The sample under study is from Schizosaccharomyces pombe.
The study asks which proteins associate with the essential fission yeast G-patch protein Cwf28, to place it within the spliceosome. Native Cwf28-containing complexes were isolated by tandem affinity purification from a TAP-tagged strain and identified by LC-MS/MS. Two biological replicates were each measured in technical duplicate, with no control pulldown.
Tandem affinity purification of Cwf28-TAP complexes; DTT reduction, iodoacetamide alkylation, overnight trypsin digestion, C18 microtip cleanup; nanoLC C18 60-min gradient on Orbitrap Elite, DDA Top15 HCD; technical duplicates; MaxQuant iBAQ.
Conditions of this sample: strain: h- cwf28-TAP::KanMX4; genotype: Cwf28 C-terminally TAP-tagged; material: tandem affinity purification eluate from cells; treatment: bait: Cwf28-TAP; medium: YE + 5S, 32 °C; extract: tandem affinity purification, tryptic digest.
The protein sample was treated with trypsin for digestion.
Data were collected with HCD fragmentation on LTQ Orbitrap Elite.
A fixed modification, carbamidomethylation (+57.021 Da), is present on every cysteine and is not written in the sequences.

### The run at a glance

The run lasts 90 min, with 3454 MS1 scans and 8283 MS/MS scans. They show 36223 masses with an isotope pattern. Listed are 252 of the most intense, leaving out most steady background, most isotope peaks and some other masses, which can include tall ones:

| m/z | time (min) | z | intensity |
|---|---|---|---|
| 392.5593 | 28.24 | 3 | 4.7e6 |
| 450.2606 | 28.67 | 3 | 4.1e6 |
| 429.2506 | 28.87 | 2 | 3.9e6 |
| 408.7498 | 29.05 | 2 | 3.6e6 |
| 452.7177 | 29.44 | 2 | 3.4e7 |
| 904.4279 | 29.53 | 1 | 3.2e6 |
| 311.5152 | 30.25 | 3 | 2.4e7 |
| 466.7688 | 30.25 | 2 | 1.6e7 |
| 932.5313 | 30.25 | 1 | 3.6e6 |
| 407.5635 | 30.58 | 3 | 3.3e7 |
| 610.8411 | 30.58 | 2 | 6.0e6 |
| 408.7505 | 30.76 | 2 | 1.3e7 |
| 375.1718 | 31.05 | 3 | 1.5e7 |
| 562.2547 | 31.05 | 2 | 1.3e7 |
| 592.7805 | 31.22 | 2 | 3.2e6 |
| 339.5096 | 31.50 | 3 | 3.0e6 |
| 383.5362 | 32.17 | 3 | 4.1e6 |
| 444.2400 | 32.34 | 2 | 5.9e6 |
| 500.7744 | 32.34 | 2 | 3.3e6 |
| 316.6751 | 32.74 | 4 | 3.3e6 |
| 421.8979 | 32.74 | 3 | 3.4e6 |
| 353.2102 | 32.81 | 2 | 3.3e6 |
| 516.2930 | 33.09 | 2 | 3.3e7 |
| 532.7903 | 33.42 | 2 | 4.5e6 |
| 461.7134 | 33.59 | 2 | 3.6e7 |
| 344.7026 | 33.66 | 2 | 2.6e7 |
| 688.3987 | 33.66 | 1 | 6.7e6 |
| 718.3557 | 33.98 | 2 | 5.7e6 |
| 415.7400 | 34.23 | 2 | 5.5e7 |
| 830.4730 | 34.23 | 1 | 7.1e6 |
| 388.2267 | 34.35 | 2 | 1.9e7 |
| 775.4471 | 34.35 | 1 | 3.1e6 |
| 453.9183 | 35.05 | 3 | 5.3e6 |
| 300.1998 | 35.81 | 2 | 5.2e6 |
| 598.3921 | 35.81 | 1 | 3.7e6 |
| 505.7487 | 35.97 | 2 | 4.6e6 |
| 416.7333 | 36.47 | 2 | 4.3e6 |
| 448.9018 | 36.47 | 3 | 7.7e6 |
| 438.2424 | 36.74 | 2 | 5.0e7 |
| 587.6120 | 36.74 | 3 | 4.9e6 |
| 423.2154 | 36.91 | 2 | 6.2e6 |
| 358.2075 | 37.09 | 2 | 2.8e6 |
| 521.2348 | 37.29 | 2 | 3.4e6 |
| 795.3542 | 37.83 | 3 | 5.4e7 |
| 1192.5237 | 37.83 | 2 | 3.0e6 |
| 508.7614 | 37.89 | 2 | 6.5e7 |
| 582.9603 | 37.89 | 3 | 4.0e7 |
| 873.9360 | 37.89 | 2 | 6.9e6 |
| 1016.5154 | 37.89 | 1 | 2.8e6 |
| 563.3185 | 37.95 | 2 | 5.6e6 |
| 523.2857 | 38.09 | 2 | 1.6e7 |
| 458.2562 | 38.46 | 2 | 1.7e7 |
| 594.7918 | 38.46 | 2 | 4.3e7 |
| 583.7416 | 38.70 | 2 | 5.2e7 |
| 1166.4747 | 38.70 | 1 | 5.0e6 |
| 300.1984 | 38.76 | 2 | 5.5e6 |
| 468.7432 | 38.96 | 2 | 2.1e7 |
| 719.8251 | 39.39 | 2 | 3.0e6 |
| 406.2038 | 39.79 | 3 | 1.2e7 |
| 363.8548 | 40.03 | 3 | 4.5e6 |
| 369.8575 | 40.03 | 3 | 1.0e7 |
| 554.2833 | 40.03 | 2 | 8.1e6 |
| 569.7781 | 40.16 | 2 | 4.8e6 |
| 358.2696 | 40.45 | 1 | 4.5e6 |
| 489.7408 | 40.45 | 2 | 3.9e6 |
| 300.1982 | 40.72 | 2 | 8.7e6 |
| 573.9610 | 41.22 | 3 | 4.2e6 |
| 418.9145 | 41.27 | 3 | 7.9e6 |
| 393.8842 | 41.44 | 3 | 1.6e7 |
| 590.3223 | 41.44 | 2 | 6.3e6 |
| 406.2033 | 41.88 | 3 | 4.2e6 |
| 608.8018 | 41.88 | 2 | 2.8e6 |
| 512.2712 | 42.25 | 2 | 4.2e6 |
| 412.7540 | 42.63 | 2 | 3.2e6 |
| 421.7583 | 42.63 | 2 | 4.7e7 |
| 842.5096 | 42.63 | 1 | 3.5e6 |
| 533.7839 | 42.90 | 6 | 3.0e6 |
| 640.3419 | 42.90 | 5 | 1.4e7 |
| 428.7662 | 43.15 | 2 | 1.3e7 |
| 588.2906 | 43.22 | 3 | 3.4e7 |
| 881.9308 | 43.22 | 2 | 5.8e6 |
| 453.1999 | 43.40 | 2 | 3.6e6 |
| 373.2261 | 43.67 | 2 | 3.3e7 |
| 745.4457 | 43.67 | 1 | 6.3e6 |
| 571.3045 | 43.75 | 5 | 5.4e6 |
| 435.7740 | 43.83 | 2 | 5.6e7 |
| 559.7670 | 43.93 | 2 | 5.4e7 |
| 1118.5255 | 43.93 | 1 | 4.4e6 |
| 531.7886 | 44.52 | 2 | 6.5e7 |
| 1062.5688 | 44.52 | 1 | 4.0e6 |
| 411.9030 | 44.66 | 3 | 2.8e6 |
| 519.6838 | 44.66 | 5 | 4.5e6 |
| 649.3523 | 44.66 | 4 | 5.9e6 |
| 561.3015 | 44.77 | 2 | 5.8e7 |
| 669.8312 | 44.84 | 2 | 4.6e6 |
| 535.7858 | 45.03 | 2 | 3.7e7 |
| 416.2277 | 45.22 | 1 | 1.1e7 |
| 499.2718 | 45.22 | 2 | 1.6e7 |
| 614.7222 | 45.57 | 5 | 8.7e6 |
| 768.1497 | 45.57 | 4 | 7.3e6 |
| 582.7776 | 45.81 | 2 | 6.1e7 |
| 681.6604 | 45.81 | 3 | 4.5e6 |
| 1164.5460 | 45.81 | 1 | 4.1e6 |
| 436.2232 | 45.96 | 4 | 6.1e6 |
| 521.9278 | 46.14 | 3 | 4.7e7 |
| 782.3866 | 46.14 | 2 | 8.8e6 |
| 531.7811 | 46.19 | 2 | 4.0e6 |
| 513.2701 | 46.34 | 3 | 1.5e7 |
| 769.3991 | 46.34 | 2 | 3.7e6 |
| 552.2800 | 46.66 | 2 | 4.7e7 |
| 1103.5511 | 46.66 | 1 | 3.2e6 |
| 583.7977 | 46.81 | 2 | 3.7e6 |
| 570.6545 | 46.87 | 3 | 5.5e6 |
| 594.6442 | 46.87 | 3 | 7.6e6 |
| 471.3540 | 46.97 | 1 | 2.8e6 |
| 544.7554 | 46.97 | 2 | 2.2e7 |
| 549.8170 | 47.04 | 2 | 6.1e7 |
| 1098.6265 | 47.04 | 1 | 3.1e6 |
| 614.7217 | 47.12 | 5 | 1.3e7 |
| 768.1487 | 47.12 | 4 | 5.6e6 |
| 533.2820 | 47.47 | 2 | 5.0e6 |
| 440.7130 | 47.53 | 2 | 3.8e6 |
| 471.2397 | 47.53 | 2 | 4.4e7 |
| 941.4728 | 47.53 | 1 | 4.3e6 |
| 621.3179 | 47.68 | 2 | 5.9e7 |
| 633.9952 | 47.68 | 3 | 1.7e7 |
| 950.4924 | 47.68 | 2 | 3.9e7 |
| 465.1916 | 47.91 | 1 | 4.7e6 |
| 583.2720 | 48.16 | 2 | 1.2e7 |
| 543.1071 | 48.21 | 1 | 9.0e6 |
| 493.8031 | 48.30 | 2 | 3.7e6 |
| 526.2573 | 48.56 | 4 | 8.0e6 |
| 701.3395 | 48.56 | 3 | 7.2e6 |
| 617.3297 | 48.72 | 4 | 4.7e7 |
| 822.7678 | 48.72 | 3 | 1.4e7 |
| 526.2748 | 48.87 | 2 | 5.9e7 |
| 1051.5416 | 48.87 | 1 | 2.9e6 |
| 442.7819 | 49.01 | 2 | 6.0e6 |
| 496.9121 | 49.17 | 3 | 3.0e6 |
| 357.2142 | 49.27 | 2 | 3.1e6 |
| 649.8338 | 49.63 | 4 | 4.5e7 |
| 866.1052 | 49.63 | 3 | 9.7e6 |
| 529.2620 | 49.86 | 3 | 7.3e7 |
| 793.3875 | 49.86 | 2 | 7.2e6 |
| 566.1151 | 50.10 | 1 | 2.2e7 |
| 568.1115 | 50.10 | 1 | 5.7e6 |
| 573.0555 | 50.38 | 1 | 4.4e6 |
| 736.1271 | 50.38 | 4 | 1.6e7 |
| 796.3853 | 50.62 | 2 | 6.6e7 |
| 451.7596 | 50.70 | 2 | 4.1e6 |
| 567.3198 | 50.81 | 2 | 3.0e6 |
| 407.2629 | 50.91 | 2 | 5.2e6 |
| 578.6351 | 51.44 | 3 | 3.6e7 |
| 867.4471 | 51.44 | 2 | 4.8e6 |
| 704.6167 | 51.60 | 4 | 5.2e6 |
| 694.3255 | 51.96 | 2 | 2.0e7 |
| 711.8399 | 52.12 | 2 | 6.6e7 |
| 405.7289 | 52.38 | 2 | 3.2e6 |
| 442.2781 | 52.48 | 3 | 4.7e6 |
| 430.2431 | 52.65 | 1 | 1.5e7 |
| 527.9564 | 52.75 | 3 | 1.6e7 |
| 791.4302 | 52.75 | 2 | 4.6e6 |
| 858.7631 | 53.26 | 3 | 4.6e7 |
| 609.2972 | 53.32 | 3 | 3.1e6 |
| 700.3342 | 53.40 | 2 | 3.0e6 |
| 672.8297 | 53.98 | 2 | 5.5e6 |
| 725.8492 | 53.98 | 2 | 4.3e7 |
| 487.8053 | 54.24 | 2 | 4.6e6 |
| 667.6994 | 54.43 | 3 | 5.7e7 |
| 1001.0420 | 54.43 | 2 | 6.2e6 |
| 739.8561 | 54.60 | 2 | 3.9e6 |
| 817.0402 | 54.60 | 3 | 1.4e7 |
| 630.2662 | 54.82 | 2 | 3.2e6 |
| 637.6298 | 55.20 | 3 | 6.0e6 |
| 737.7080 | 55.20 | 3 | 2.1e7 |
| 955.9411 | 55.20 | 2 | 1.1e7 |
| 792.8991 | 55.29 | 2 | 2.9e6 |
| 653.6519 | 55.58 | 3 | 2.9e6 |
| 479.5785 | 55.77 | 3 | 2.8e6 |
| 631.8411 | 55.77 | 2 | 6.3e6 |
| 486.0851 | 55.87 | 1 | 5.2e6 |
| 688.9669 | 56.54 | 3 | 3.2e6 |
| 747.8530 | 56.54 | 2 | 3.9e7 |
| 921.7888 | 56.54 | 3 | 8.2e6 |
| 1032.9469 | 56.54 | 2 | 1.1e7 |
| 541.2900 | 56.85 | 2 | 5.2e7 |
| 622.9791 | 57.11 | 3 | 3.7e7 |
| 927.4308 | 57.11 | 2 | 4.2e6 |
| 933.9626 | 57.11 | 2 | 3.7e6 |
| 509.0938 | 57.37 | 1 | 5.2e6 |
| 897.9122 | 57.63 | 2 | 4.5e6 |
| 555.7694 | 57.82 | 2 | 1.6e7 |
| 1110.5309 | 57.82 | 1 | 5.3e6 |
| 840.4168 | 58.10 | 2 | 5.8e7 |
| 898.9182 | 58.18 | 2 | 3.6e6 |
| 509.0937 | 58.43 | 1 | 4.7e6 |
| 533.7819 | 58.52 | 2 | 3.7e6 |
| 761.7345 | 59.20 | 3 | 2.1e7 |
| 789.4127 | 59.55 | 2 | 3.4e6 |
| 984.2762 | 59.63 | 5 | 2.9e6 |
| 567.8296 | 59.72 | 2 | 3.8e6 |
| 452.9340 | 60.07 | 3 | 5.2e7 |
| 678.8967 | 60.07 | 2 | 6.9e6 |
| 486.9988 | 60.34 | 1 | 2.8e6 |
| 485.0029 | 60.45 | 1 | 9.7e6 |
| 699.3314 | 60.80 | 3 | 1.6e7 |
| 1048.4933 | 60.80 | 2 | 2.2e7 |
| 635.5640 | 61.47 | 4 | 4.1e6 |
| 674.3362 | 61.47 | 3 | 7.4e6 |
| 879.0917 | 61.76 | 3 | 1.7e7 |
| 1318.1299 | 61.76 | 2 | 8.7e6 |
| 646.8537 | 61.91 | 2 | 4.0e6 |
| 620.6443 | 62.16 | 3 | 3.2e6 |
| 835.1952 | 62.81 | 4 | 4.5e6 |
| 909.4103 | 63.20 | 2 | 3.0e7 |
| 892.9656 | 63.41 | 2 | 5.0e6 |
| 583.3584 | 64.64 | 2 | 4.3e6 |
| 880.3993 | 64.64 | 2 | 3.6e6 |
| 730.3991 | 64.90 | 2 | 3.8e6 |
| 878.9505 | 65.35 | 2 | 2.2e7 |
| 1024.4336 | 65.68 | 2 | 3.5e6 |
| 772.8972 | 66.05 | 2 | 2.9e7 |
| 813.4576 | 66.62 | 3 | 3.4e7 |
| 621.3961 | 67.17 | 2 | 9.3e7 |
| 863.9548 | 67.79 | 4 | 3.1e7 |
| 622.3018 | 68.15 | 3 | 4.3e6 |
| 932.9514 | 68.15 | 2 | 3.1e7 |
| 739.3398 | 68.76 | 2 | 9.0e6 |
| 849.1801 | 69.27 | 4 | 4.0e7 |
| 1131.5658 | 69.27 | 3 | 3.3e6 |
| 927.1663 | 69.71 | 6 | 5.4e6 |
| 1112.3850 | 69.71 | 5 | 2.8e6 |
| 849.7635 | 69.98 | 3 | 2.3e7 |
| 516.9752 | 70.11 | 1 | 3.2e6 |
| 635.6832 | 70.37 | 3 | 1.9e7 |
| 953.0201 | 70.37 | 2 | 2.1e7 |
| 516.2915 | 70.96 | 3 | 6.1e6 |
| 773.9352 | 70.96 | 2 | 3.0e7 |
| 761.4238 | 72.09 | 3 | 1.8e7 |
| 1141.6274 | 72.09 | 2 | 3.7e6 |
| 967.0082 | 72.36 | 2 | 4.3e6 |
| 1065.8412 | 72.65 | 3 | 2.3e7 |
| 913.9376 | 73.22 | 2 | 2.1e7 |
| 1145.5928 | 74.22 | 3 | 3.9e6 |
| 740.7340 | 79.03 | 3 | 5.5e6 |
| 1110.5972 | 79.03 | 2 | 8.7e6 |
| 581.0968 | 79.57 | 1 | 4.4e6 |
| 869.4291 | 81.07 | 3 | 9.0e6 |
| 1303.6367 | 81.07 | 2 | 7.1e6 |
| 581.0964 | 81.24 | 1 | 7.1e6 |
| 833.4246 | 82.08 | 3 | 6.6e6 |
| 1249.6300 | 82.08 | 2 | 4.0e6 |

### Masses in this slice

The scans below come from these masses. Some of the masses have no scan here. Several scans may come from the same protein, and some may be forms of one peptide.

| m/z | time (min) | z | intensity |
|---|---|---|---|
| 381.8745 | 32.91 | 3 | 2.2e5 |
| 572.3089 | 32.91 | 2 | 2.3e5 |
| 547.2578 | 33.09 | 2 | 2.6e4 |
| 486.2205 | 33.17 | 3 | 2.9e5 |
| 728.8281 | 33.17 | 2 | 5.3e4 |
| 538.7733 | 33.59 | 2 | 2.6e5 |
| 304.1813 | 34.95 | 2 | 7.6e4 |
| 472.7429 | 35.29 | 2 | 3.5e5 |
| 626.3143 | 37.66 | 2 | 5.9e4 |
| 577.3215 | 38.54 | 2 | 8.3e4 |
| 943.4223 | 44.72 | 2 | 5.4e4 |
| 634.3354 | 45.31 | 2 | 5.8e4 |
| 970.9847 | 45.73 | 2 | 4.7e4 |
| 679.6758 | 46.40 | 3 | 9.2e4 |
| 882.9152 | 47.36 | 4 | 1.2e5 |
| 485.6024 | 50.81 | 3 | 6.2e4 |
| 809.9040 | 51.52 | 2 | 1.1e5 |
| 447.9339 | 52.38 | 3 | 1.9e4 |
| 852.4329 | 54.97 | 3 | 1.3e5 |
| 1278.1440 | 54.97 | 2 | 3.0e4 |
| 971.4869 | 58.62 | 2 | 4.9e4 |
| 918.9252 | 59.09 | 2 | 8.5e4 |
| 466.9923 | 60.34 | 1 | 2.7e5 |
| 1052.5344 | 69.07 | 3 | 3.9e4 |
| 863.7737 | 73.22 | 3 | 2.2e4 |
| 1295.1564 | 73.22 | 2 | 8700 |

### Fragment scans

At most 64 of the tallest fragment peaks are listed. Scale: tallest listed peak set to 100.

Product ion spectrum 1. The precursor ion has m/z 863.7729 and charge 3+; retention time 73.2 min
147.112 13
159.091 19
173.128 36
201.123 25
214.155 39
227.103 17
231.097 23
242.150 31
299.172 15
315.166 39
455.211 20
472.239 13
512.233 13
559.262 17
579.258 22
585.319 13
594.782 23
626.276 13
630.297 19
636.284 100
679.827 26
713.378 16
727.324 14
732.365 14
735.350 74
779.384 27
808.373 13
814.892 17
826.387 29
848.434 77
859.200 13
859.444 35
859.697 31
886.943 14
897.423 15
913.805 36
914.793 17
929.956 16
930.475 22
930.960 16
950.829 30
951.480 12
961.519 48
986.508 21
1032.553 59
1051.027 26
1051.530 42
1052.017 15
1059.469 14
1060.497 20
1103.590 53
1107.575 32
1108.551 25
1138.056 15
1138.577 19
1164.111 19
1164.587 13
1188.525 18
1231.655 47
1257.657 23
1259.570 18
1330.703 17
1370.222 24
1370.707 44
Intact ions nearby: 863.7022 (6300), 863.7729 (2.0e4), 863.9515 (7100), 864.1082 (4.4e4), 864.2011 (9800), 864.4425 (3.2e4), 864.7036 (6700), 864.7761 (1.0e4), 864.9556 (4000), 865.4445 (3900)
Fragment assignments:
| m/z | ion |
|---|---|
| 147.112 | y1 +K |
| 579.258 | y5 |
| 636.284 | y6 +G |
| 735.350 | y7 +V |
| 848.434 | y8 +L |
| 961.519 | y9 +I |
| 1032.553 | y10 +A |
| 1103.590 | y11 +A |
| 1231.655 | y12 +Q |
| 1330.703 | y13 +V |
| 1138.056 | y23++ |
| 201.123 | b2 +SI |
| 315.166 | b3 +N |
| 727.324 | b7 |
| 826.387 | b8 +V |
| 897.423 | b9 +A |
| 1060.497 | b10 +Y |
| 1259.570 | b13 +GAA |
| 808.373 | b8-H2O |
| 173.128 | a2 |
| 242.150 | int. AVA |
| 299.172 | int. AVQ |
| 512.233 | int. PDEAV |
Possible sequences:
1) SINPDEAVAYGAAVQAAILVGDTSEK (confident, 99%)
From: Probable heat shock protein ssa1 (ssa1, Q10265)

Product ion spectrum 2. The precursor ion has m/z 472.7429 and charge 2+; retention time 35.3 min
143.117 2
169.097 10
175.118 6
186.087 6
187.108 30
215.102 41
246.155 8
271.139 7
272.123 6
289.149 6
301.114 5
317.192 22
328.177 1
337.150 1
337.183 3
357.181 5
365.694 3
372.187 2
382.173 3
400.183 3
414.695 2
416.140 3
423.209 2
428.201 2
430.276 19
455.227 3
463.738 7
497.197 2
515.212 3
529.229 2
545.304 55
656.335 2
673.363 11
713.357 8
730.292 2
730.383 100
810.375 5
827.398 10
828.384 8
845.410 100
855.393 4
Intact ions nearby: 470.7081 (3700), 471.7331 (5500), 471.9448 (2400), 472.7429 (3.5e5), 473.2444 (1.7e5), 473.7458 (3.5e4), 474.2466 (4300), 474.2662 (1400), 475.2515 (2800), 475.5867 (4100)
Fragment assignments:
| m/z | ion |
|---|---|
| 175.118 | y1 +R |
| 246.155 | y2 +A |
| 317.192 | y3 +A |
| 430.276 | y4 +L |
| 545.304 | y5 +D |
| 673.363 | y6 +Q |
| 337.183 | y6++ |
| 730.383 | y7 +G |
| 365.694 | y7++ |
| 845.410 | y8 +D |
| 423.209 | y8++ |
| 215.102 | b2 +VD |
| 272.123 | b3 +G |
| 400.183 | b4 +Q |
| 515.212 | b5 +D |
| 656.335 | y6-NH3 |
| 328.177 | y6-H2O++ |
| 713.357 | y7-NH3 |
| 357.181 | y7-NH3++ |
| 827.398 | y8-H2O |
| 828.384 | y8-NH3 |
| 414.695 | y8-NH3++ |
| 382.173 | b4-H2O |
| 497.197 | b5-H2O |
| 187.108 | a2 |
| 372.187 | a4 |
| 463.738 | precursor-H2O++ |
| 186.087 | int. GQ |
| 301.114 | int. DGQ |
| 416.140 | int. DGQD |
Possible sequences:
1) VDGQDLAAR (confident, 99%)
From: Splicing factor 3B subunit 6-like protein (SPBC29A3.07c, O59670)

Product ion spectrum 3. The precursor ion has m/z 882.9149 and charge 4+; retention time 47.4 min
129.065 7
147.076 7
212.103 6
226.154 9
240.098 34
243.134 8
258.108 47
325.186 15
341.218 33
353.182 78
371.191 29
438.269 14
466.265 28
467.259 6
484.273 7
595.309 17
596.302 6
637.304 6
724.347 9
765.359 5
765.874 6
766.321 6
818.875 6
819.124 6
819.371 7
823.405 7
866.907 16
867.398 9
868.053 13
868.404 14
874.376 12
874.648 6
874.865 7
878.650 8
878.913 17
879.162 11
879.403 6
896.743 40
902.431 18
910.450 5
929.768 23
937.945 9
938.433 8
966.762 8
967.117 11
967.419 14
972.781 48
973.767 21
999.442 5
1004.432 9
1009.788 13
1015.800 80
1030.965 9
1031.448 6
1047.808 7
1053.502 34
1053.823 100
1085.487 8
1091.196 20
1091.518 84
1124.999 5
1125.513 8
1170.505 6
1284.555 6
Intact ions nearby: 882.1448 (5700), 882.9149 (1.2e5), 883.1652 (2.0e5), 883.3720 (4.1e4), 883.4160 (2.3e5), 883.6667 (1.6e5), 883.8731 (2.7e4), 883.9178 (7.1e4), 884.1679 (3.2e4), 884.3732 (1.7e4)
Fragment assignments:
| m/z | ion |
|---|---|
| 341.218 | y3 +PPK |
| 765.874 | y14++ |
| 823.405 | y15++ +D |
| 866.907 | y16++ +S |
| 902.431 | y17++ +A |
| 937.945 | y18++ +A |
| 1030.965 | y20++ +DA |
| 1124.999 | y22++ +ST |
| 896.743 | y26+++ |
| 929.768 | y27+++ +V |
| 972.781 | y28+++ +E |
| 1015.800 | y29+++ +E |
| 1053.502 | y30+++ +L |
| 1091.196 | y31+++ +L |
| 258.108 | b2 +EQ |
| 371.191 | b3 +L |
| 484.273 | b4 +L |
| 226.154 | y2-H2O |
| 240.098 | b2-H2O |
| 353.182 | b3-H2O |
| 466.265 | b4-H2O |
| 467.259 | b4-NH3 |
| 595.309 | b5-H2O |
| 596.302 | b5-NH3 |
| 724.347 | b6-H2O |
| 910.450 | b8-H2O |
| 818.875 | b15-H2O++ |
| 819.371 | b15-NH3++ |
| 878.650 | precursor-NH3++++ |
| 212.103 | int. NP |
| 243.134 | int. LE |
Possible sequences:
1) EQLLEEVSSQHSTDAAASDSNTNFGTENPKPPK (probable, 90%)
From: Pre-mRNA-splicing factor cwf21 (cwf21, O14161)

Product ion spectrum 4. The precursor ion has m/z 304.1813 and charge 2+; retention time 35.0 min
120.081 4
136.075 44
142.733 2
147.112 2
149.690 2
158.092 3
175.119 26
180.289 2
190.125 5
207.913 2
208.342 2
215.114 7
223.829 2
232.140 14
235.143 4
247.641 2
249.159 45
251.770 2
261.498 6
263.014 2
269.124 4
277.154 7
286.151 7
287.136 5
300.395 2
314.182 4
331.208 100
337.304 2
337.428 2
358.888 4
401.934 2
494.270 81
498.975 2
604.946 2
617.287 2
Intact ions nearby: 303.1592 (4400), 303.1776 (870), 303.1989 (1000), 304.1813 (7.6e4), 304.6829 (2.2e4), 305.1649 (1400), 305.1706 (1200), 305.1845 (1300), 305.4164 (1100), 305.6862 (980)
Fragment assignments: none
Possible sequences: unknown

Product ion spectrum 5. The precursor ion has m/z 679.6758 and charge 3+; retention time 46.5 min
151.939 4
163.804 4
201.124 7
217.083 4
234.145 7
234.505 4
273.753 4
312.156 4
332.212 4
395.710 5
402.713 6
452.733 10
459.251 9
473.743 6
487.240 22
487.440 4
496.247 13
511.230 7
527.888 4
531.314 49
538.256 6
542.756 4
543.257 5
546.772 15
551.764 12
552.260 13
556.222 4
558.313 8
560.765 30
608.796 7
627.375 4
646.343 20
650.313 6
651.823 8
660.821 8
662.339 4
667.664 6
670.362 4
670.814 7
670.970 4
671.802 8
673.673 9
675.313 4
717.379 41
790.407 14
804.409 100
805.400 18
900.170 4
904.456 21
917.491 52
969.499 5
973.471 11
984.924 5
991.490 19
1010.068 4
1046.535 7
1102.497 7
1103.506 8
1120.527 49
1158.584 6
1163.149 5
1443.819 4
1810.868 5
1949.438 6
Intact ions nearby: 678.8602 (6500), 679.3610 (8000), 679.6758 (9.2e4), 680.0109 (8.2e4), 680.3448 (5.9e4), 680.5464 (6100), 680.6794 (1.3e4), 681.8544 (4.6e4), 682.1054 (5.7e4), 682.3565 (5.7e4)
Fragment assignments:
| m/z | ion |
|---|---|
| 234.145 | y2 +SK |
| 531.314 | y5 +PSL |
| 646.343 | y6 +D |
| 717.379 | y7 +A |
| 804.409 | y8 +S |
| 402.713 | y8++ |
| 917.491 | y9 +L |
| 459.251 | y9++ |
| 1046.535 | y10 +E |
| 790.407 | b7 |
| 395.710 | b7++ |
| 904.456 | b8 +N |
| 452.733 | b8++ |
| 991.490 | b9 +S |
| 496.247 | b9++ |
| 1120.527 | b10 +E |
| 560.765 | b10++ |
| 660.821 | b12++ +LS |
| 973.471 | b9-H2O |
| 487.240 | b9-H2O++ |
| 1103.506 | b10-NH3 |
| 551.764 | b10-H2O++ |
| 552.260 | b10-NH3++ |
| 608.796 | b11-NH3++ |
| 651.823 | b12-H2O++ |
| 673.673 | precursor-H2O+++ |
| 201.124 | int. LS |
| 217.083 | int. SE |
Possible sequences:
1) VPIHDVENSELSADPSLSK (confident, 99%)
From: Probable ubiquitin carboxyl-terminal hydrolase 3 (ubp3, O94269)

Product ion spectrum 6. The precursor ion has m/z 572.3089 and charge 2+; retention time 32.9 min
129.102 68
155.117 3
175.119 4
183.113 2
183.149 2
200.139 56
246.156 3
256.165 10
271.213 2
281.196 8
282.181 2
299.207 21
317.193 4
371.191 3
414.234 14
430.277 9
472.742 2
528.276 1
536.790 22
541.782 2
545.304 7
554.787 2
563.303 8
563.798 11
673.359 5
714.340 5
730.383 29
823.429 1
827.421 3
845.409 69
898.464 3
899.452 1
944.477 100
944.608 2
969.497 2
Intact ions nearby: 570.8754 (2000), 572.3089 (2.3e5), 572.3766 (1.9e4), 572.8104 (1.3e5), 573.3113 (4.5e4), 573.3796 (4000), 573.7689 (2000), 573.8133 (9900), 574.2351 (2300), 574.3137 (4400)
Relative to scan 2, this peptide measures about 199.13 Da heavier. Recurring here: that scan's y1, y2, y3, y4, y5, y6, y7 and y8. Shifted by that mass: that scan's b2 to 414.234 (b4 here), b5 to 714.340 (b7 here).
Fragment assignments:
| m/z | ion |
|---|---|
| 175.119 | y1 +R |
| 246.156 | y2 +A |
| 317.193 | y3 +A |
| 430.277 | y4 +L |
| 545.304 | y5 +D |
| 673.359 | y6 +Q |
| 730.383 | y7 +G |
| 845.409 | y8 +D |
| 944.477 | y9 +V |
| 472.742 | y9++ |
| 536.790 | y10++ +K |
| 200.139 | b2 +AK |
| 299.207 | b3 +V |
| 414.234 | b4 +D |
| 714.340 | b7 +GQD |
| 827.421 | b8 +L |
| 898.464 | b9 +A |
| 969.497 | b10 +A |
| 528.276 | y5-NH3 |
| 183.113 | b2-NH3 |
| 281.196 | b3-H2O |
| 282.181 | b3-NH3 |
| 271.213 | a3 |
| 563.303 | precursor-H2O++ |
| 563.798 | precursor-NH3++ |
| 256.165 | int. LAA |
| 371.191 | int. DLAA |
Possible sequences:
1) AKVDGQDLAAR (confident, 99%)
From: Splicing factor 3B subunit 6-like protein (SPBC29A3.07c, O59670)

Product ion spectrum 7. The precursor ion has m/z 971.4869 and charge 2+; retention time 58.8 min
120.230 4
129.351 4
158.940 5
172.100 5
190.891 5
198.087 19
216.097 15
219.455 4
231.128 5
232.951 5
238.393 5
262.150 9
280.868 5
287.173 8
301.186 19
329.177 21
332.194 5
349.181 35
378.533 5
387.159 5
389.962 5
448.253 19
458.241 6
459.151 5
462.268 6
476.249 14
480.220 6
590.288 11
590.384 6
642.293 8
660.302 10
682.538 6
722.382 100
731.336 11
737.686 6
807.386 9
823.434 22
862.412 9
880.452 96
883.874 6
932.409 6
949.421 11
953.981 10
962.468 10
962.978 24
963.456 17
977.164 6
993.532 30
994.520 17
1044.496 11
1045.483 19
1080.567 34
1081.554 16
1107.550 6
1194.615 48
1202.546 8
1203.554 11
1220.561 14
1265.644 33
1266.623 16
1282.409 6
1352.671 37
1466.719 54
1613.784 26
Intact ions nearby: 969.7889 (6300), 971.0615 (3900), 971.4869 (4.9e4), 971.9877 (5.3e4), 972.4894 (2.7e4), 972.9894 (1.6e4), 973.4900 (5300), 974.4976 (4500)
Fragment assignments:
| m/z | ion |
|---|---|
| 262.150 | y2 +SR |
| 349.181 | y3 +S |
| 462.268 | y4 +L |
| 722.382 | y6 +PY |
| 823.434 | y7 +T |
| 880.452 | y8 +G |
| 993.532 | y9 +I |
| 1080.567 | y10 +S |
| 1194.615 | y11 +N |
| 1265.644 | y12 +A |
| 1352.671 | y13 +S |
| 1466.719 | y14 +N |
| 1613.784 | y15 +F |
| 807.386 | y15++ |
| 216.097 | b3 +GSA |
| 329.177 | b4 +L |
| 476.249 | b5 +F |
| 590.288 | b6 +N |
| 862.412 | b9 +SAN |
| 949.421 | b10 +S |
| 198.087 | b3-H2O |
| 458.241 | b5-H2O |
| 660.302 | b7-NH3 |
| 731.336 | b8-NH3 |
| 932.409 | b10-NH3 |
| 1044.496 | b11-H2O |
| 1045.483 | b11-NH3 |
| 1203.554 | b13-NH3 |
| 301.186 | a4 |
| 448.253 | a5 |
| 962.468 | precursor-H2O++ |
| 962.978 | precursor-NH3++ |
| 332.194 | int. ALF |
| 387.159 | int. NSAN |
Possible sequences:
1) GSALFNSANSIGTPYLSSR (confident, 99%)
From: RNA-binding post-transcriptional regulator cip1 (cip1, O42923)

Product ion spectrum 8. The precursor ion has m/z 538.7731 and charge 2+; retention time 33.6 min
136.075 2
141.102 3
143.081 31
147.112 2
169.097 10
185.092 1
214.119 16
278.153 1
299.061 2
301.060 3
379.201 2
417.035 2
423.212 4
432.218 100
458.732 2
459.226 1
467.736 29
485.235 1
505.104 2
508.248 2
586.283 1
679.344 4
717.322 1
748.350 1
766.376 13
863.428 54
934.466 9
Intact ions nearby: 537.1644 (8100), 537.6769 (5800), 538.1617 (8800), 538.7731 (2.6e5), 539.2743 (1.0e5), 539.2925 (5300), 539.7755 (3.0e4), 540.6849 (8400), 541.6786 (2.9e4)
Fragment assignments:
| m/z | ion |
|---|---|
| 147.112 | y1 +K |
| 278.153 | y2 +M |
| 379.201 | y3 +T |
| 679.344 | y6 +SNV |
| 766.376 | y7 +S |
| 863.428 | y8 +P |
| 432.218 | y8++ |
| 934.466 | y9 +A |
| 467.736 | y9++ |
| 143.081 | b2 +AA |
| 214.119 | b3 +A |
| 485.235 | b6 +PSS |
| 423.212 | y8-H2O++ |
| 458.732 | y9-H2O++ |
| 459.226 | y9-NH3++ |
| 141.102 | int. AP-CO |
| 169.097 | int. AP |
| 185.092 | int. PS |
| 586.283 | int. PSSNVT |
Possible sequences:
1) AAAPSSNVTMK (confident, 99%)
From: GYF domain-containing protein mpd2 (mpd2, O36025)

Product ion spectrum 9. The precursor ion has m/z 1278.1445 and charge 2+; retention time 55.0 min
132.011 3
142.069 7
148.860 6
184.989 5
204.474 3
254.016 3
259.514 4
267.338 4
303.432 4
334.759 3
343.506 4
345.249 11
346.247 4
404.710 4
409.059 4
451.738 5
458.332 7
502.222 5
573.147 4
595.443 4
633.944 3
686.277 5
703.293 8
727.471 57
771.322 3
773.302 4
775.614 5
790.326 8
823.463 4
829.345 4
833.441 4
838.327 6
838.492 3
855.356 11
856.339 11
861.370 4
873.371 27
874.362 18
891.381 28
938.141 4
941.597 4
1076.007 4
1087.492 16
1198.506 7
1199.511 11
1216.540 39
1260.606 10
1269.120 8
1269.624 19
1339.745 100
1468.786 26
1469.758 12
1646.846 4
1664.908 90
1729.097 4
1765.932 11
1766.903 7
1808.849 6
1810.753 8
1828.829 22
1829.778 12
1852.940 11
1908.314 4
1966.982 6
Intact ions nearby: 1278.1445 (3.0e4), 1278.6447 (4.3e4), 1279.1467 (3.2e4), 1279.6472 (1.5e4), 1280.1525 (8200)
Fragment assignments:
| m/z | ion |
|---|---|
| 345.249 | y3 +VVK |
| 458.332 | y4 +I |
| 727.471 | y7 +PTA |
| 941.597 | y9 +TI |
| 1339.745 | y13 |
| 1468.786 | y14 +E |
| 1664.908 | y16 +PV |
| 1765.932 | y17 +T |
| 502.222 | b6 |
| 703.293 | b8 +SN |
| 790.326 | b9 +S |
| 891.381 | b10 +T |
| 1087.492 | b12 +PV |
| 1216.540 | b13 +E |
| 1828.829 | b19 |
| 686.277 | b8-NH3 |
| 773.302 | b9-NH3 |
| 873.371 | b10-H2O |
| 874.362 | b10-NH3 |
| 1199.511 | b13-NH3 |
| 1269.120 | precursor-H2O++ |
| 1269.624 | precursor-NH3++ |
Possible sequences:
1) AGSTANSNSTPVEPGEDTIPTAIVVK (probable, 90%)
From: RNA-binding post-transcriptional regulator cip1 (cip1, O42923)

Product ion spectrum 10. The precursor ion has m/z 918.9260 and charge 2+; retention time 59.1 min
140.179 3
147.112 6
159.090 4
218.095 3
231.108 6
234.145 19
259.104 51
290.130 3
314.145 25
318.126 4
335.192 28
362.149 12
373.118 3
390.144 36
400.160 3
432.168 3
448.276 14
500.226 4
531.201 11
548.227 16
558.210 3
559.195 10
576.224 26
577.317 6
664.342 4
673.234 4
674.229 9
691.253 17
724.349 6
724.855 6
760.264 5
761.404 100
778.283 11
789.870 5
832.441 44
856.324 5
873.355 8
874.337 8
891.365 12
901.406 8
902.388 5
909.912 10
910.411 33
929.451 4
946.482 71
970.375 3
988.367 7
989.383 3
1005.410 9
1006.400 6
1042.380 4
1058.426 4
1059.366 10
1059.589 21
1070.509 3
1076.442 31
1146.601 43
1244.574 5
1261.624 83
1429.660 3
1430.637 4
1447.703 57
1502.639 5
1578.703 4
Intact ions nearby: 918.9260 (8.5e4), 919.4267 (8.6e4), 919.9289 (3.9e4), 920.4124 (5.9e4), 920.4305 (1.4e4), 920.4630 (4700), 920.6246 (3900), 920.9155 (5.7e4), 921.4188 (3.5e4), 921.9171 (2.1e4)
Fragment assignments:
| m/z | ion |
|---|---|
| 147.112 | y1 +K |
| 234.145 | y2 +S |
| 335.192 | y3 +T |
| 448.276 | y4 +L |
| 577.317 | y5 +E |
| 664.342 | y6 +S |
| 761.404 | y7 +P |
| 832.441 | y8 +A |
| 946.482 | y9 +N |
| 1146.601 | y11 +SL |
| 1261.624 | y12 +D |
| 1447.703 | y13 +W |
| 724.349 | y13++ |
| 789.870 | y14++ +M |
| 259.104 | b3 +SGN |
| 390.144 | b4 +M |
| 576.224 | b5 +W |
| 691.253 | b6 +D |
| 778.283 | b7 +S |
| 891.365 | b8 +L |
| 1005.410 | b9 +N |
| 1076.442 | b10 +A |
| 1502.639 | b14 |
| 929.451 | y9-NH3 |
| 373.118 | b4-NH3 |
| 558.210 | b5-H2O |
| 559.195 | b5-NH3 |
| 673.234 | b6-H2O |
| 674.229 | b6-NH3 |
| 760.264 | b7-H2O |
| 873.355 | b8-H2O |
| 874.337 | b8-NH3 |
| 1058.426 | b10-H2O |
| 231.108 | a3 |
| 362.149 | a4 |
| 548.227 | a5 |
| 909.912 | precursor-H2O++ |
| 910.411 | precursor-NH3++ |
| 290.130 | int. MW-CO |
| 318.126 | int. MW |
| 432.168 | int. NMW |
| 159.090 | imm. W |
| 724.855 | y13++ M+1 |
Possible sequences:
1) SGNMWDSLNAPSELTSK (confident, 99%)
From: GYF domain-containing protein mpd2 (mpd2, O36025)

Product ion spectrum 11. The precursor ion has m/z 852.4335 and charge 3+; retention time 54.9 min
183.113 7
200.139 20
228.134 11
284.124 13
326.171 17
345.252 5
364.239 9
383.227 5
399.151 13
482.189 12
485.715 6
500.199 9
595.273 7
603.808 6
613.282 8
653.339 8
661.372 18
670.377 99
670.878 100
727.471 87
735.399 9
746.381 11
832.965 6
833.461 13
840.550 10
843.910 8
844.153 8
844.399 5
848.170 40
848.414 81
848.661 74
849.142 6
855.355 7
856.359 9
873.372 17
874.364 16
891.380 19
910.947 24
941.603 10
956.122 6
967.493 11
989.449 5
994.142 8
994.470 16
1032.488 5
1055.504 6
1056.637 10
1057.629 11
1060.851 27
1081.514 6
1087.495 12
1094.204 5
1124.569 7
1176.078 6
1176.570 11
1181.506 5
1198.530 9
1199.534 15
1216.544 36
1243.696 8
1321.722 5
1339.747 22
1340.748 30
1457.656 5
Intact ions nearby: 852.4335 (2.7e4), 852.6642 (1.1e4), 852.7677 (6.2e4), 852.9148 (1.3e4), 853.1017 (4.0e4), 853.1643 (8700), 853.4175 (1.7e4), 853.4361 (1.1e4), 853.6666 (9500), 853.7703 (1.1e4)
Same neutral mass as scan 9, at another charge and at about the same time. The peaks in common include that scan's b10, b12, b13, y3, y7, y9 and y13.
Fragment assignments:
| m/z | ion |
|---|---|
| 345.252 | y3 +VVK |
| 727.471 | y7 |
| 364.239 | y7++ |
| 840.550 | y8 +I |
| 941.603 | y9 +T |
| 1056.637 | y10 +D |
| 1339.747 | y13 +PGE |
| 670.377 | y13++ |
| 832.965 | y16++ +PVE |
| 891.380 | b10 |
| 1087.495 | b12 +PV |
| 1216.544 | b13 +E |
| 661.372 | y13-H2O++ |
| 873.372 | b10-H2O |
| 1198.530 | b13-H2O |
| 284.124 | int. EPG |
| 326.171 | int. PVE |
| 383.227 | int. IPTA |
| 399.151 | int. PGED |
| 500.199 | int. PGEDT |
| 613.282 | int. PGEDTI |
| 670.878 | y13++ M+1 |
| 1340.748 | y13 M+1 |
Possible sequences:
1) AGSTANSNSTPVEPGEDTIPTAIVVK (probable, 90%)
From: RNA-binding post-transcriptional regulator cip1 (cip1, O42923)

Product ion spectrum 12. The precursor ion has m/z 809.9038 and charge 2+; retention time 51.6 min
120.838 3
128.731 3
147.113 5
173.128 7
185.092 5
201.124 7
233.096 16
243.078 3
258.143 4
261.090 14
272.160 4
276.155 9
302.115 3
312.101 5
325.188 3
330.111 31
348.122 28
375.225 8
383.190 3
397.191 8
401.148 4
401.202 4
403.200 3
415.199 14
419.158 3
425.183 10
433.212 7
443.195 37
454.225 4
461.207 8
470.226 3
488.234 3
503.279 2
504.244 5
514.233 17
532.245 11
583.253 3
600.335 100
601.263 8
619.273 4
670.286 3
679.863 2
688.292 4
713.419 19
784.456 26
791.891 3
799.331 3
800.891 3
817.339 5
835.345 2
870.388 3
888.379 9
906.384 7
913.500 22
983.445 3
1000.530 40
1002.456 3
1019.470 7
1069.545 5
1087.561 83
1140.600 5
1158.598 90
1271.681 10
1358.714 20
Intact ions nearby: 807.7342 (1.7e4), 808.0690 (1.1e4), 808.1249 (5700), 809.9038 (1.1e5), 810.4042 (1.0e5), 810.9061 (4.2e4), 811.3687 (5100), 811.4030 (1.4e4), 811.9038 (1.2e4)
Fragment assignments:
| m/z | ion |
|---|---|
| 147.113 | y1 +K |
| 276.155 | y2 +E |
| 375.225 | y3 +V |
| 503.279 | y4 +Q |
| 600.335 | y5 +P |
| 713.419 | y6 +L |
| 784.456 | y7 +A |
| 913.500 | y8 +E |
| 1000.530 | y9 +S |
| 1087.561 | y10 +S |
| 1158.598 | y11 +A |
| 1271.681 | y12 +I |
| 1358.714 | y13 +S |
| 679.863 | y13++ |
| 261.090 | b2 +EM |
| 348.122 | b3 +S |
| 461.207 | b4 +I |
| 532.245 | b5 +A |
| 619.273 | b6 +S |
| 835.345 | b8 +SE |
| 906.384 | b9 +A |
| 1019.470 | b10 +L |
| 258.143 | y2-H2O |
| 1069.545 | y10-H2O |
| 243.078 | b2-H2O |
| 330.111 | b3-H2O |
| 443.195 | b4-H2O |
| 514.233 | b5-H2O |
| 601.263 | b6-H2O |
| 688.292 | b7-H2O |
| 817.339 | b8-H2O |
| 888.379 | b9-H2O |
| 233.096 | a2 |
| 433.212 | a4 |
| 504.244 | a5 |
| 800.891 | precursor-H2O++ |
| 173.128 | int. SI-CO |
| 201.124 | int. SI |
| 272.160 | int. SIA |
| 325.188 | int. PQV |
| 401.202 | int. SEAL |
| 403.200 | int. MSIA |
Possible sequences:
1) EMSIASSEALPQVEK (confident, 99%)
From: GYF domain-containing protein mpd2 (mpd2, O36025)

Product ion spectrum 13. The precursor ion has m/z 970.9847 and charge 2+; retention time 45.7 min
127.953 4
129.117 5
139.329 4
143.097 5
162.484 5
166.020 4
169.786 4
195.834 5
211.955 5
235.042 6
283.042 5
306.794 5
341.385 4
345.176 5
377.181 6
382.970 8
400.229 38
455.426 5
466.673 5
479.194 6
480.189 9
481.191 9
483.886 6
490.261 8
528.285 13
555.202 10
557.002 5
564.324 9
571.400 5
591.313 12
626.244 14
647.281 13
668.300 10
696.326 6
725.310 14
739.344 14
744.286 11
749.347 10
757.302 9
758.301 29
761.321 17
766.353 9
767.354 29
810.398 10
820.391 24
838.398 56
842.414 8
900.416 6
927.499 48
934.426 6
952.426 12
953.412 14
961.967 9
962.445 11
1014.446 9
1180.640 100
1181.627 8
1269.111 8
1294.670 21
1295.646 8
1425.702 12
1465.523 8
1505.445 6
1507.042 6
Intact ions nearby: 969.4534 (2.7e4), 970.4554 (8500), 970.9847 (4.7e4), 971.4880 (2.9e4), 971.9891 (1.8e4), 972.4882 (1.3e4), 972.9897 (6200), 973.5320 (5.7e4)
Fragment assignments:
| m/z | ion |
|---|---|
| 400.229 | y3 +PQR |
| 528.285 | y4 +Q |
| 927.499 | y8 |
| 1180.640 | y11 +PGV |
| 1294.670 | y12 +N |
| 1425.702 | y13 +M |
| 842.414 | y16++ +SGN |
| 345.176 | b4 |
| 647.281 | b7 +GNM |
| 761.321 | b8 +N |
| 744.286 | b8-NH3 |
| 961.967 | precursor-H2O++ |
Possible sequences:
1) SAVSGNMNPGVGTLQQPQR (probable, 90%)
From: GYF domain-containing protein mpd2 (mpd2, O36025)

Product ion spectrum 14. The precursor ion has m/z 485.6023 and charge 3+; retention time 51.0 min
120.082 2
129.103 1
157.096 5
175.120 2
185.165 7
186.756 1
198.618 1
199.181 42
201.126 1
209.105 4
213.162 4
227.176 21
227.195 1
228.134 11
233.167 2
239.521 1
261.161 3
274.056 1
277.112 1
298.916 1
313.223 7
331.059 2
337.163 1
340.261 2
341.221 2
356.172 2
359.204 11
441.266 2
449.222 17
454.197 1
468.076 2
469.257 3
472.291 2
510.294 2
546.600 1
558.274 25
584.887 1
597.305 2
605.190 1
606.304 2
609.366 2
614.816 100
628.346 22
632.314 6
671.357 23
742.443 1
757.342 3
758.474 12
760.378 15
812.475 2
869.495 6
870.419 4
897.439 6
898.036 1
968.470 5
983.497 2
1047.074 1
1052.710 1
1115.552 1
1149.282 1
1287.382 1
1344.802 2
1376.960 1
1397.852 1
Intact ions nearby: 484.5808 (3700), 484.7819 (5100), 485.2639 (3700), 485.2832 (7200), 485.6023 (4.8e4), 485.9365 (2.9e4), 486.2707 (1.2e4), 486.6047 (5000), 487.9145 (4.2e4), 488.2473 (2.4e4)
Fragment assignments:
| m/z | ion |
|---|---|
| 175.120 | y1 +R |
| 359.204 | y3 +PS |
| 472.291 | y4 +I |
| 632.314 | y5 +C |
| 760.378 | y6 +Q |
| 897.439 | y7 +H |
| 449.222 | y7++ |
| 968.470 | y8 +A |
| 1115.552 | y9 +F |
| 558.274 | y9++ |
| 614.816 | y10++ +L |
| 671.357 | y11++ +L |
| 227.176 | b2 +LL |
| 340.261 | b3 +L |
| 983.497 | b8 |
| 228.134 | y4-NH3++ |
| 606.304 | y10-NH3++ |
| 199.181 | a2 |
| 209.105 | int. AH |
| 233.167 | int. LF-CO |
| 261.161 | int. LF |
| 337.163 | int. AHQ |
| 356.172 | int. FAH |
| 469.257 | int. LFAH |
| 120.082 | imm. F |
Possible sequences:
1) LLLFAHQCIPSR (confident, 99%)
From: RNA-binding post-transcriptional regulator cip1 (cip1, O42923)

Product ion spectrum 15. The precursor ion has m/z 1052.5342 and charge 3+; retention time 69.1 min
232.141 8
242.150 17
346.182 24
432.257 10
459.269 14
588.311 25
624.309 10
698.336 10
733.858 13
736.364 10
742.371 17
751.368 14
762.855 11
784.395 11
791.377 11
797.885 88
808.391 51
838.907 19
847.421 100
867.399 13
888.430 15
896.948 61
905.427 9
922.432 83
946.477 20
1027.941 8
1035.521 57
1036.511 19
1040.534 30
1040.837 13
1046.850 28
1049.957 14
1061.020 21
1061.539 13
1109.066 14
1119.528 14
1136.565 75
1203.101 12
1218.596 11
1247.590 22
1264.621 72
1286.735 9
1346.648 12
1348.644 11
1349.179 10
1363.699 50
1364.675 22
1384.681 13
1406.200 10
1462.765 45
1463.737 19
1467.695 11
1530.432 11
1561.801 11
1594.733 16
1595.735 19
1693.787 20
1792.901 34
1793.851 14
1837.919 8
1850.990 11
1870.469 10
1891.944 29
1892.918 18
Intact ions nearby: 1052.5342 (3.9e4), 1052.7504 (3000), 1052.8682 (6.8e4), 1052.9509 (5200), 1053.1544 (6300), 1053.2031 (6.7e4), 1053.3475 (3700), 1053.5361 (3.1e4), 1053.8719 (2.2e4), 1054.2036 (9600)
Fragment assignments:
| m/z | ion |
|---|---|
| 232.141 | y2 +GR |
| 346.182 | y3 +N |
| 459.269 | y4 +I |
| 588.311 | y5 +E |
| 751.368 | y6 +Y |
| 808.391 | y7 +G |
| 922.432 | y8 +N |
| 1035.521 | y9 +L |
| 1136.565 | y10 +T |
| 1264.621 | y11 +Q |
| 1363.699 | y12 +V |
| 1462.765 | y13 +V |
| 242.150 | b3 +GLA |
| 1040.534 | b9 |
| 698.336 | b12++ +PEE |
| 733.858 | b13++ +A |
| 1594.733 | b14 +Q |
| 797.885 | b14++ |
| 847.421 | b15++ +V |
| 1792.901 | b16 +V |
| 896.948 | b16++ |
| 1891.944 | b17 +V |
| 946.477 | b17++ |
| 1203.101 | b22++ |
| 1349.179 | b24++ +YE |
| 791.377 | y7-NH3 |
| 905.427 | y8-NH3 |
| 1119.528 | y10-NH3 |
| 1247.590 | y11-NH3 |
| 624.309 | y11-NH3++ |
| 1346.648 | y12-NH3 |
| 867.399 | b8-NH3 |
| 838.907 | b15-NH3++ |
| 888.430 | b16-NH3++ |
| 1109.066 | b20-NH3++ |
| 1046.850 | precursor-NH3+++ |
| 1595.735 | b14 M+1 |
Possible sequences:
1) GLAFANFYRPEEAQVVVQTLNGYEINGR (confident, 99%)
From: RNA-binding post-transcriptional regulator cip1 (cip1, O42923)

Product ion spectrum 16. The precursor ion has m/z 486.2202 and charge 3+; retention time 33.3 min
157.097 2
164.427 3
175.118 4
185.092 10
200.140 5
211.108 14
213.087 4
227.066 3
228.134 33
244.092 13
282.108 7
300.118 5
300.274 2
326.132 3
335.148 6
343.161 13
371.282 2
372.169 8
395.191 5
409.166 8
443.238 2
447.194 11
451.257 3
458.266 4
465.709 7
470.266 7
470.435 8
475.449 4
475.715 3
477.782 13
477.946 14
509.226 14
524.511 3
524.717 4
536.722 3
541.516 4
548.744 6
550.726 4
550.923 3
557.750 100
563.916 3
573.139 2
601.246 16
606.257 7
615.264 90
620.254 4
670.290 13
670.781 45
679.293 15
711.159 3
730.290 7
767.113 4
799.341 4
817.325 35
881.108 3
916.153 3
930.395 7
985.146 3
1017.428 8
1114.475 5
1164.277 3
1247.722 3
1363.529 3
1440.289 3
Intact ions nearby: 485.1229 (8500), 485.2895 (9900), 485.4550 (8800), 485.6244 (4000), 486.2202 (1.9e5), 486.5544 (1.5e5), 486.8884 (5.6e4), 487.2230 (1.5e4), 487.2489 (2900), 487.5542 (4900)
Fragment assignments:
| m/z | ion |
|---|---|
| 175.118 | y1 +R |
| 335.148 | y2 +C |
| 601.246 | y4 +HE |
| 730.290 | y5 +E |
| 817.325 | y6 +S |
| 409.166 | y6++ |
| 465.709 | y7++ +I |
| 1017.428 | y8 +S |
| 509.226 | y8++ |
| 557.750 | y9++ +P |
| 372.169 | y9+++ |
| 615.264 | y10++ +D |
| 679.293 | y11++ +Q |
| 228.134 | b2 +VQ |
| 343.161 | b3 +D |
| 548.744 | y9-H2O++ |
| 606.257 | y10-H2O++ |
| 670.290 | y11-H2O++ |
| 670.781 | y11-NH3++ |
| 211.108 | b2-NH3 |
| 326.132 | b3-NH3 |
| 200.140 | a2 |
| 157.097 | int. PS-CO |
| 185.092 | int. PS |
| 213.087 | int. DP |
| 244.092 | int. QD |
| 282.108 | int. DPS-H2O |
| 300.118 | int. DPS |
Possible sequences:
1) VQDPSISEHECR (confident, 99%)
From: Pre-mRNA-splicing factor cwf21 (cwf21, O14161)

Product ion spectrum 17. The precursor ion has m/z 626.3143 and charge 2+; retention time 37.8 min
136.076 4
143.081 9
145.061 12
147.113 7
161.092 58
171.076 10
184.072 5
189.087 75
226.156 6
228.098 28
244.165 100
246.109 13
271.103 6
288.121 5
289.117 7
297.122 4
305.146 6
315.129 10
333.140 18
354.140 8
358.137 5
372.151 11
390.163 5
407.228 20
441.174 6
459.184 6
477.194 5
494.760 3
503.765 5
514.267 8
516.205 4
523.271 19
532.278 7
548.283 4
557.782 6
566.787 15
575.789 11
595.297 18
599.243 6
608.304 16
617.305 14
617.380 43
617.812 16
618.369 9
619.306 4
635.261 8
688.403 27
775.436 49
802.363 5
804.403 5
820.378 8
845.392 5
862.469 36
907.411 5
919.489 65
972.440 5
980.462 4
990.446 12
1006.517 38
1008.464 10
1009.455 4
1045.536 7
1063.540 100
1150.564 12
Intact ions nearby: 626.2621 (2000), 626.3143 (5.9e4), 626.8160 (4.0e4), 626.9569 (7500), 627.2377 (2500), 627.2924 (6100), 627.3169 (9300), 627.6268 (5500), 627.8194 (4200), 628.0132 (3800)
Fragment assignments:
| m/z | ion |
|---|---|
| 147.113 | y1 +K |
| 244.165 | y2 +P |
| 407.228 | y3 +Y |
| 688.403 | y6 +APL |
| 775.436 | y7 +S |
| 862.469 | y8 +S |
| 919.489 | y9 +G |
| 1006.517 | y10 +S |
| 503.765 | y10++ |
| 1063.540 | y11 +G |
| 532.278 | y11++ |
| 1150.564 | y12 +S |
| 575.789 | y12++ |
| 189.087 | b2 +TS |
| 246.109 | b3 +G |
| 333.140 | b4 +S |
| 390.163 | b5 +G |
| 477.194 | b6 +S |
| 635.261 | b8 +SA |
| 845.392 | b10 +PL |
| 1008.464 | b11 +Y |
| 226.156 | y2-H2O |
| 494.760 | y10-H2O++ |
| 1045.536 | y11-H2O |
| 523.271 | y11-H2O++ |
| 566.787 | y12-H2O++ |
| 171.076 | b2-H2O |
| 228.098 | b3-H2O |
| 315.129 | b4-H2O |
| 372.151 | b5-H2O |
| 459.184 | b6-H2O |
| 990.446 | b11-H2O |
| 161.092 | a2 |
| 305.146 | a4 |
| 980.462 | a11 |
| 617.305 | precursor-H2O++ |
| 145.061 | int. SG |
| 289.117 | int. SGSG |
| 136.076 | imm. Y |
Possible sequences:
1) TSGSGSSAPLYPK (confident, 99%)
From: RNA-binding post-transcriptional regulator cip1 (cip1, O42923)

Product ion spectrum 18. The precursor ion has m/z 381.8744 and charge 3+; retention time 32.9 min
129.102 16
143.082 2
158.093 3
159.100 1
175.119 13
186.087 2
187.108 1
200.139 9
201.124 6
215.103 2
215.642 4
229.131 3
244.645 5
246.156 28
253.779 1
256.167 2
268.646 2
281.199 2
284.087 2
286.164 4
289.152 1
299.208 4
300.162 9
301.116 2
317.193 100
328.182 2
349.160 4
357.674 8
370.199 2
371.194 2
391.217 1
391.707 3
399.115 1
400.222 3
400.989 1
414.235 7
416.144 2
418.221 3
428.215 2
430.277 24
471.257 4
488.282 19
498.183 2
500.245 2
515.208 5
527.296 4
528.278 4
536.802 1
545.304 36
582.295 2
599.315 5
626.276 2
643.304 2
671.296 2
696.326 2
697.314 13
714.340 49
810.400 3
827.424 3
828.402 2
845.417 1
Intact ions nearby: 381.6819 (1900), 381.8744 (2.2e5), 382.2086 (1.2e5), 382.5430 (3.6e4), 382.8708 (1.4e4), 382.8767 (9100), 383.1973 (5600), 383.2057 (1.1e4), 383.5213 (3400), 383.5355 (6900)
The same neutral mass as scan 6, in a different charge state and at about the same time. The peaks in common include that scan's b7, b8, y1, y2, y3, y4, y5 and y8.
Fragment assignments:
| m/z | ion |
|---|---|
| 175.119 | y1 +R |
| 246.156 | y2 +A |
| 317.193 | y3 +A |
| 159.100 | y3++ |
| 430.277 | y4 +L |
| 215.642 | y4++ |
| 545.304 | y5 +D |
| 845.417 | y8 +DGQ |
| 200.139 | b2 +AK |
| 299.208 | b3 +V |
| 414.235 | b4 +D |
| 471.257 | b5 +G |
| 599.315 | b6 +Q |
| 300.162 | b6++ |
| 714.340 | b7 +D |
| 357.674 | b7++ |
| 827.424 | b8 +L |
| 158.093 | y1-NH3 |
| 229.131 | y2-NH3 |
| 527.296 | y5-H2O |
| 528.278 | y5-NH3 |
| 328.182 | y6-H2O++ |
| 281.199 | b3-H2O |
| 696.326 | b7-H2O |
| 697.314 | b7-NH3 |
| 349.160 | b7-NH3++ |
| 810.400 | b8-NH3 |
| 143.082 | int. AA |
| 186.087 | int. GQ |
| 187.108 | int. VD-CO |
| 215.103 | int. VD |
| 256.167 | int. LAA |
| 301.116 | int. DGQ |
| 371.194 | int. DLAA |
| 400.222 | int. KVDG |
| 416.144 | int. DGQD |
| 428.215 | int. QDLA |
Possible sequences:
1) AKVDGQDLAAR (confident, 98%)
From: Splicing factor 3B subunit 6-like protein (SPBC29A3.07c, O59670)

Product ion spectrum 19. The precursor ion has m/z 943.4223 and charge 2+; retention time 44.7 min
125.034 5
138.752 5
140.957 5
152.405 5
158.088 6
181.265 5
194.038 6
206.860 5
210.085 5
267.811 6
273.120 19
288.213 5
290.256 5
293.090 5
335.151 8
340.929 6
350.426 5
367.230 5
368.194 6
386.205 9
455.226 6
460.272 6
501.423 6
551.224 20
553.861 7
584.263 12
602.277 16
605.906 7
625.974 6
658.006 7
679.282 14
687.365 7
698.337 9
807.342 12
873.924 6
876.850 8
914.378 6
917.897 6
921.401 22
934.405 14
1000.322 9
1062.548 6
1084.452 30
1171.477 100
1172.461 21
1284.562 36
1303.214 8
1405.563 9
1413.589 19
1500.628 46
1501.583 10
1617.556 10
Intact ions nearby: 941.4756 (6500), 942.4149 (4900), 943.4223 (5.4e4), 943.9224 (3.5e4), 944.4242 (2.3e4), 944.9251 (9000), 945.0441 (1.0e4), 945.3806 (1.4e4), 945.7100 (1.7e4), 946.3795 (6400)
Fragment assignments:
| m/z | ion |
|---|---|
| 335.151 | y2 +CR |
| 551.224 | y4 +SE |
| 679.282 | y5 +Q |
| 807.342 | y6 +Q |
| 921.401 | y7 +N |
| 1084.452 | y8 +Y |
| 1171.477 | y9 +S |
| 1284.562 | y10 +I |
| 1413.589 | y11 +E |
| 1500.628 | y12 +S |
| 273.120 | b3 +ANS |
| 386.205 | b4 +L |
| 602.277 | b6 +SE |
| 368.194 | b4-H2O |
| 455.226 | b5-H2O |
| 584.263 | b6-H2O |
| 698.337 | b7-NH3 |
| 934.405 | precursor-H2O++ |
Possible sequences:
1) ANSLSEISYNQQSECR (confident, 99%)
From: GYF domain-containing protein mpd2 (mpd2, O36025)

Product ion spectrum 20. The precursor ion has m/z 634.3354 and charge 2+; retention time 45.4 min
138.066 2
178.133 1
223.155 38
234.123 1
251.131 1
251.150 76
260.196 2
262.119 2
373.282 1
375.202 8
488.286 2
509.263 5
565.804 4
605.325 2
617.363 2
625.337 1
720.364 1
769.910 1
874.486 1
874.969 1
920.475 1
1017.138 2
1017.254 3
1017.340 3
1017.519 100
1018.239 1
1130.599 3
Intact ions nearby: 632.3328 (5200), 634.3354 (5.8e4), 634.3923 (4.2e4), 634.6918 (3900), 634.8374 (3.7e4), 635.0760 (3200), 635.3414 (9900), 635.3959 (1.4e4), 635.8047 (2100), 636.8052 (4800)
Fragment assignments:
| m/z | ion |
|---|---|
| 605.325 | y5 |
| 920.475 | y8 +SLD |
| 1017.519 | y9 +P |
| 509.263 | y9++ |
| 1130.599 | y10 +L |
| 565.804 | y10++ |
| 251.150 | b2 +HL |
| 223.155 | a2 |
Possible sequences:
1) HLPSLDETISR (confident, 99%)
From: GYF domain-containing protein mpd2 (mpd2, O36025)

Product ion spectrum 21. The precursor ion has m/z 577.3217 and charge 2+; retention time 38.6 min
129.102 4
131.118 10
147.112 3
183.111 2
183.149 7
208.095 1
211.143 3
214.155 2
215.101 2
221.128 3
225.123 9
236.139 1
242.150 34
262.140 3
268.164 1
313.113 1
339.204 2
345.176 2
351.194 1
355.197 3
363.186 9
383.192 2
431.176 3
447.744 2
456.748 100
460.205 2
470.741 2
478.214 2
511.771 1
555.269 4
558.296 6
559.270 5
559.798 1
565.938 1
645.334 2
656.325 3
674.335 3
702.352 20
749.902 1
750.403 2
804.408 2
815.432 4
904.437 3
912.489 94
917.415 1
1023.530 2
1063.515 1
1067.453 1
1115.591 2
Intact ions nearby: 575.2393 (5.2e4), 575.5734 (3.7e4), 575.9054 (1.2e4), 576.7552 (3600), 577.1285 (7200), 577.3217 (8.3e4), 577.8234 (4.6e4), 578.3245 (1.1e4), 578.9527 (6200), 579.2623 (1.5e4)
Fragment assignments:
| m/z | ion |
|---|---|
| 558.296 | y5 |
| 645.334 | y6 +S |
| 702.352 | y7 +G |
| 815.432 | y8 +I |
| 912.489 | y9 +P |
| 456.748 | y9++ |
| 242.150 | b2 +LQ |
| 339.204 | b3 +P |
| 447.744 | y9-H2O++ |
| 1023.530 | y10-NH3 |
| 511.771 | y10-H2O++ |
| 225.123 | b2-NH3 |
| 214.155 | a2 |
| 183.149 | int. PI-CO |
| 211.143 | int. PI |
| 268.164 | int. PIG |
| 355.197 | int. PIGS |
Possible sequences:
1) LQPIGSPQASR (confident, 99%)
From: RNA-binding post-transcriptional regulator cip1 (cip1, O42923)

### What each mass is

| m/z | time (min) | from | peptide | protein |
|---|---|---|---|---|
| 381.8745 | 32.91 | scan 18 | AKVDGQDLAAR | SPBC29A3.07c |
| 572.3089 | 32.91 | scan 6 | AKVDGQDLAAR | SPBC29A3.07c |
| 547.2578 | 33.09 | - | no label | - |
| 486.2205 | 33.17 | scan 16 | VQDPSISEHECR | cwf21 |
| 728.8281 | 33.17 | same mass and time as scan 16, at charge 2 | VQDPSISEHECR | cwf21 |
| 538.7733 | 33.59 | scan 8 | AAAPSSNVTMK | mpd2 |
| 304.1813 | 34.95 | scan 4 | no label | - |
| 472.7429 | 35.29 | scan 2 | VDGQDLAAR | SPBC29A3.07c |
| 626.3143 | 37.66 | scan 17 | TSGSGSSAPLYPK | cip1 |
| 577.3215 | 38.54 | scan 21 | LQPIGSPQASR | cip1 |
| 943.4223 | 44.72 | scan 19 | ANSLSEISYNQQSECR | mpd2 |
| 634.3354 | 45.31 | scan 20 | HLPSLDETISR | mpd2 |
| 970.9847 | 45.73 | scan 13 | SAVSGNMNPGVGTLQQPQR | mpd2 |
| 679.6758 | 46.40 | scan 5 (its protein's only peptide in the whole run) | VPIHDVENSELSADPSLSK | ubp3 (rests on one peptide) |
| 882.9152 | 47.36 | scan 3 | EQLLEEVSSQHSTDAAASDSNTNFGTENPKPPK | cwf21 |
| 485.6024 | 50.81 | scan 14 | LLLFAHQCIPSR | cip1 |
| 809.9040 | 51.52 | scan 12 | EMSIASSEALPQVEK | mpd2 |
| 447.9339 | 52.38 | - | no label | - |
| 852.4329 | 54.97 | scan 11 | AGSTANSNSTPVEPGEDTIPTAIVVK | cip1 |
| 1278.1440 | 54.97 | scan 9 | AGSTANSNSTPVEPGEDTIPTAIVVK | cip1 |
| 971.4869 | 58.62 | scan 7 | GSALFNSANSIGTPYLSSR | cip1 |
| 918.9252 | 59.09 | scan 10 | SGNMWDSLNAPSELTSK | mpd2 |
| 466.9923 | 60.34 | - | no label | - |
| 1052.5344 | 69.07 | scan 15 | GLAFANFYRPEEAQVVVQTLNGYEINGR | cip1 |
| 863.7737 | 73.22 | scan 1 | SINPDEAVAYGAAVQAAILVGDTSEK | ssa1 |
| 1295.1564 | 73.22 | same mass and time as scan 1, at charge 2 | SINPDEAVAYGAAVQAAILVGDTSEK | ssa1 |

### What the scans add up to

- Scans 2, 6 and 18: 2 peptides of Splicing factor 3B subunit 6-like protein (SPBC29A3.07c, O59670). These scans cover residues 90-100 of its 115 residues.
- Scans 3 and 16: 2 peptides of Pre-mRNA-splicing factor cwf21 (cwf21, O14161). These scans cover residues 49-60 and 72-104 of its 293 residues.
- Scans 7, 9, 11, 14, 15, 17 and 21: 6 peptides of RNA-binding post-transcriptional regulator cip1 (cip1, O42923). These scans cover residues 44-54, 56-68, 106-124, 182-207, 244-271 and 332-343 of its 490 residues.
- Scans 8, 10, 12, 13, 19 and 20: 6 peptides of GYF domain-containing protein mpd2 (mpd2, O36025). These scans cover residues 76-92, 202-220, 507-522, 634-659 and 788-798 of its 992 residues.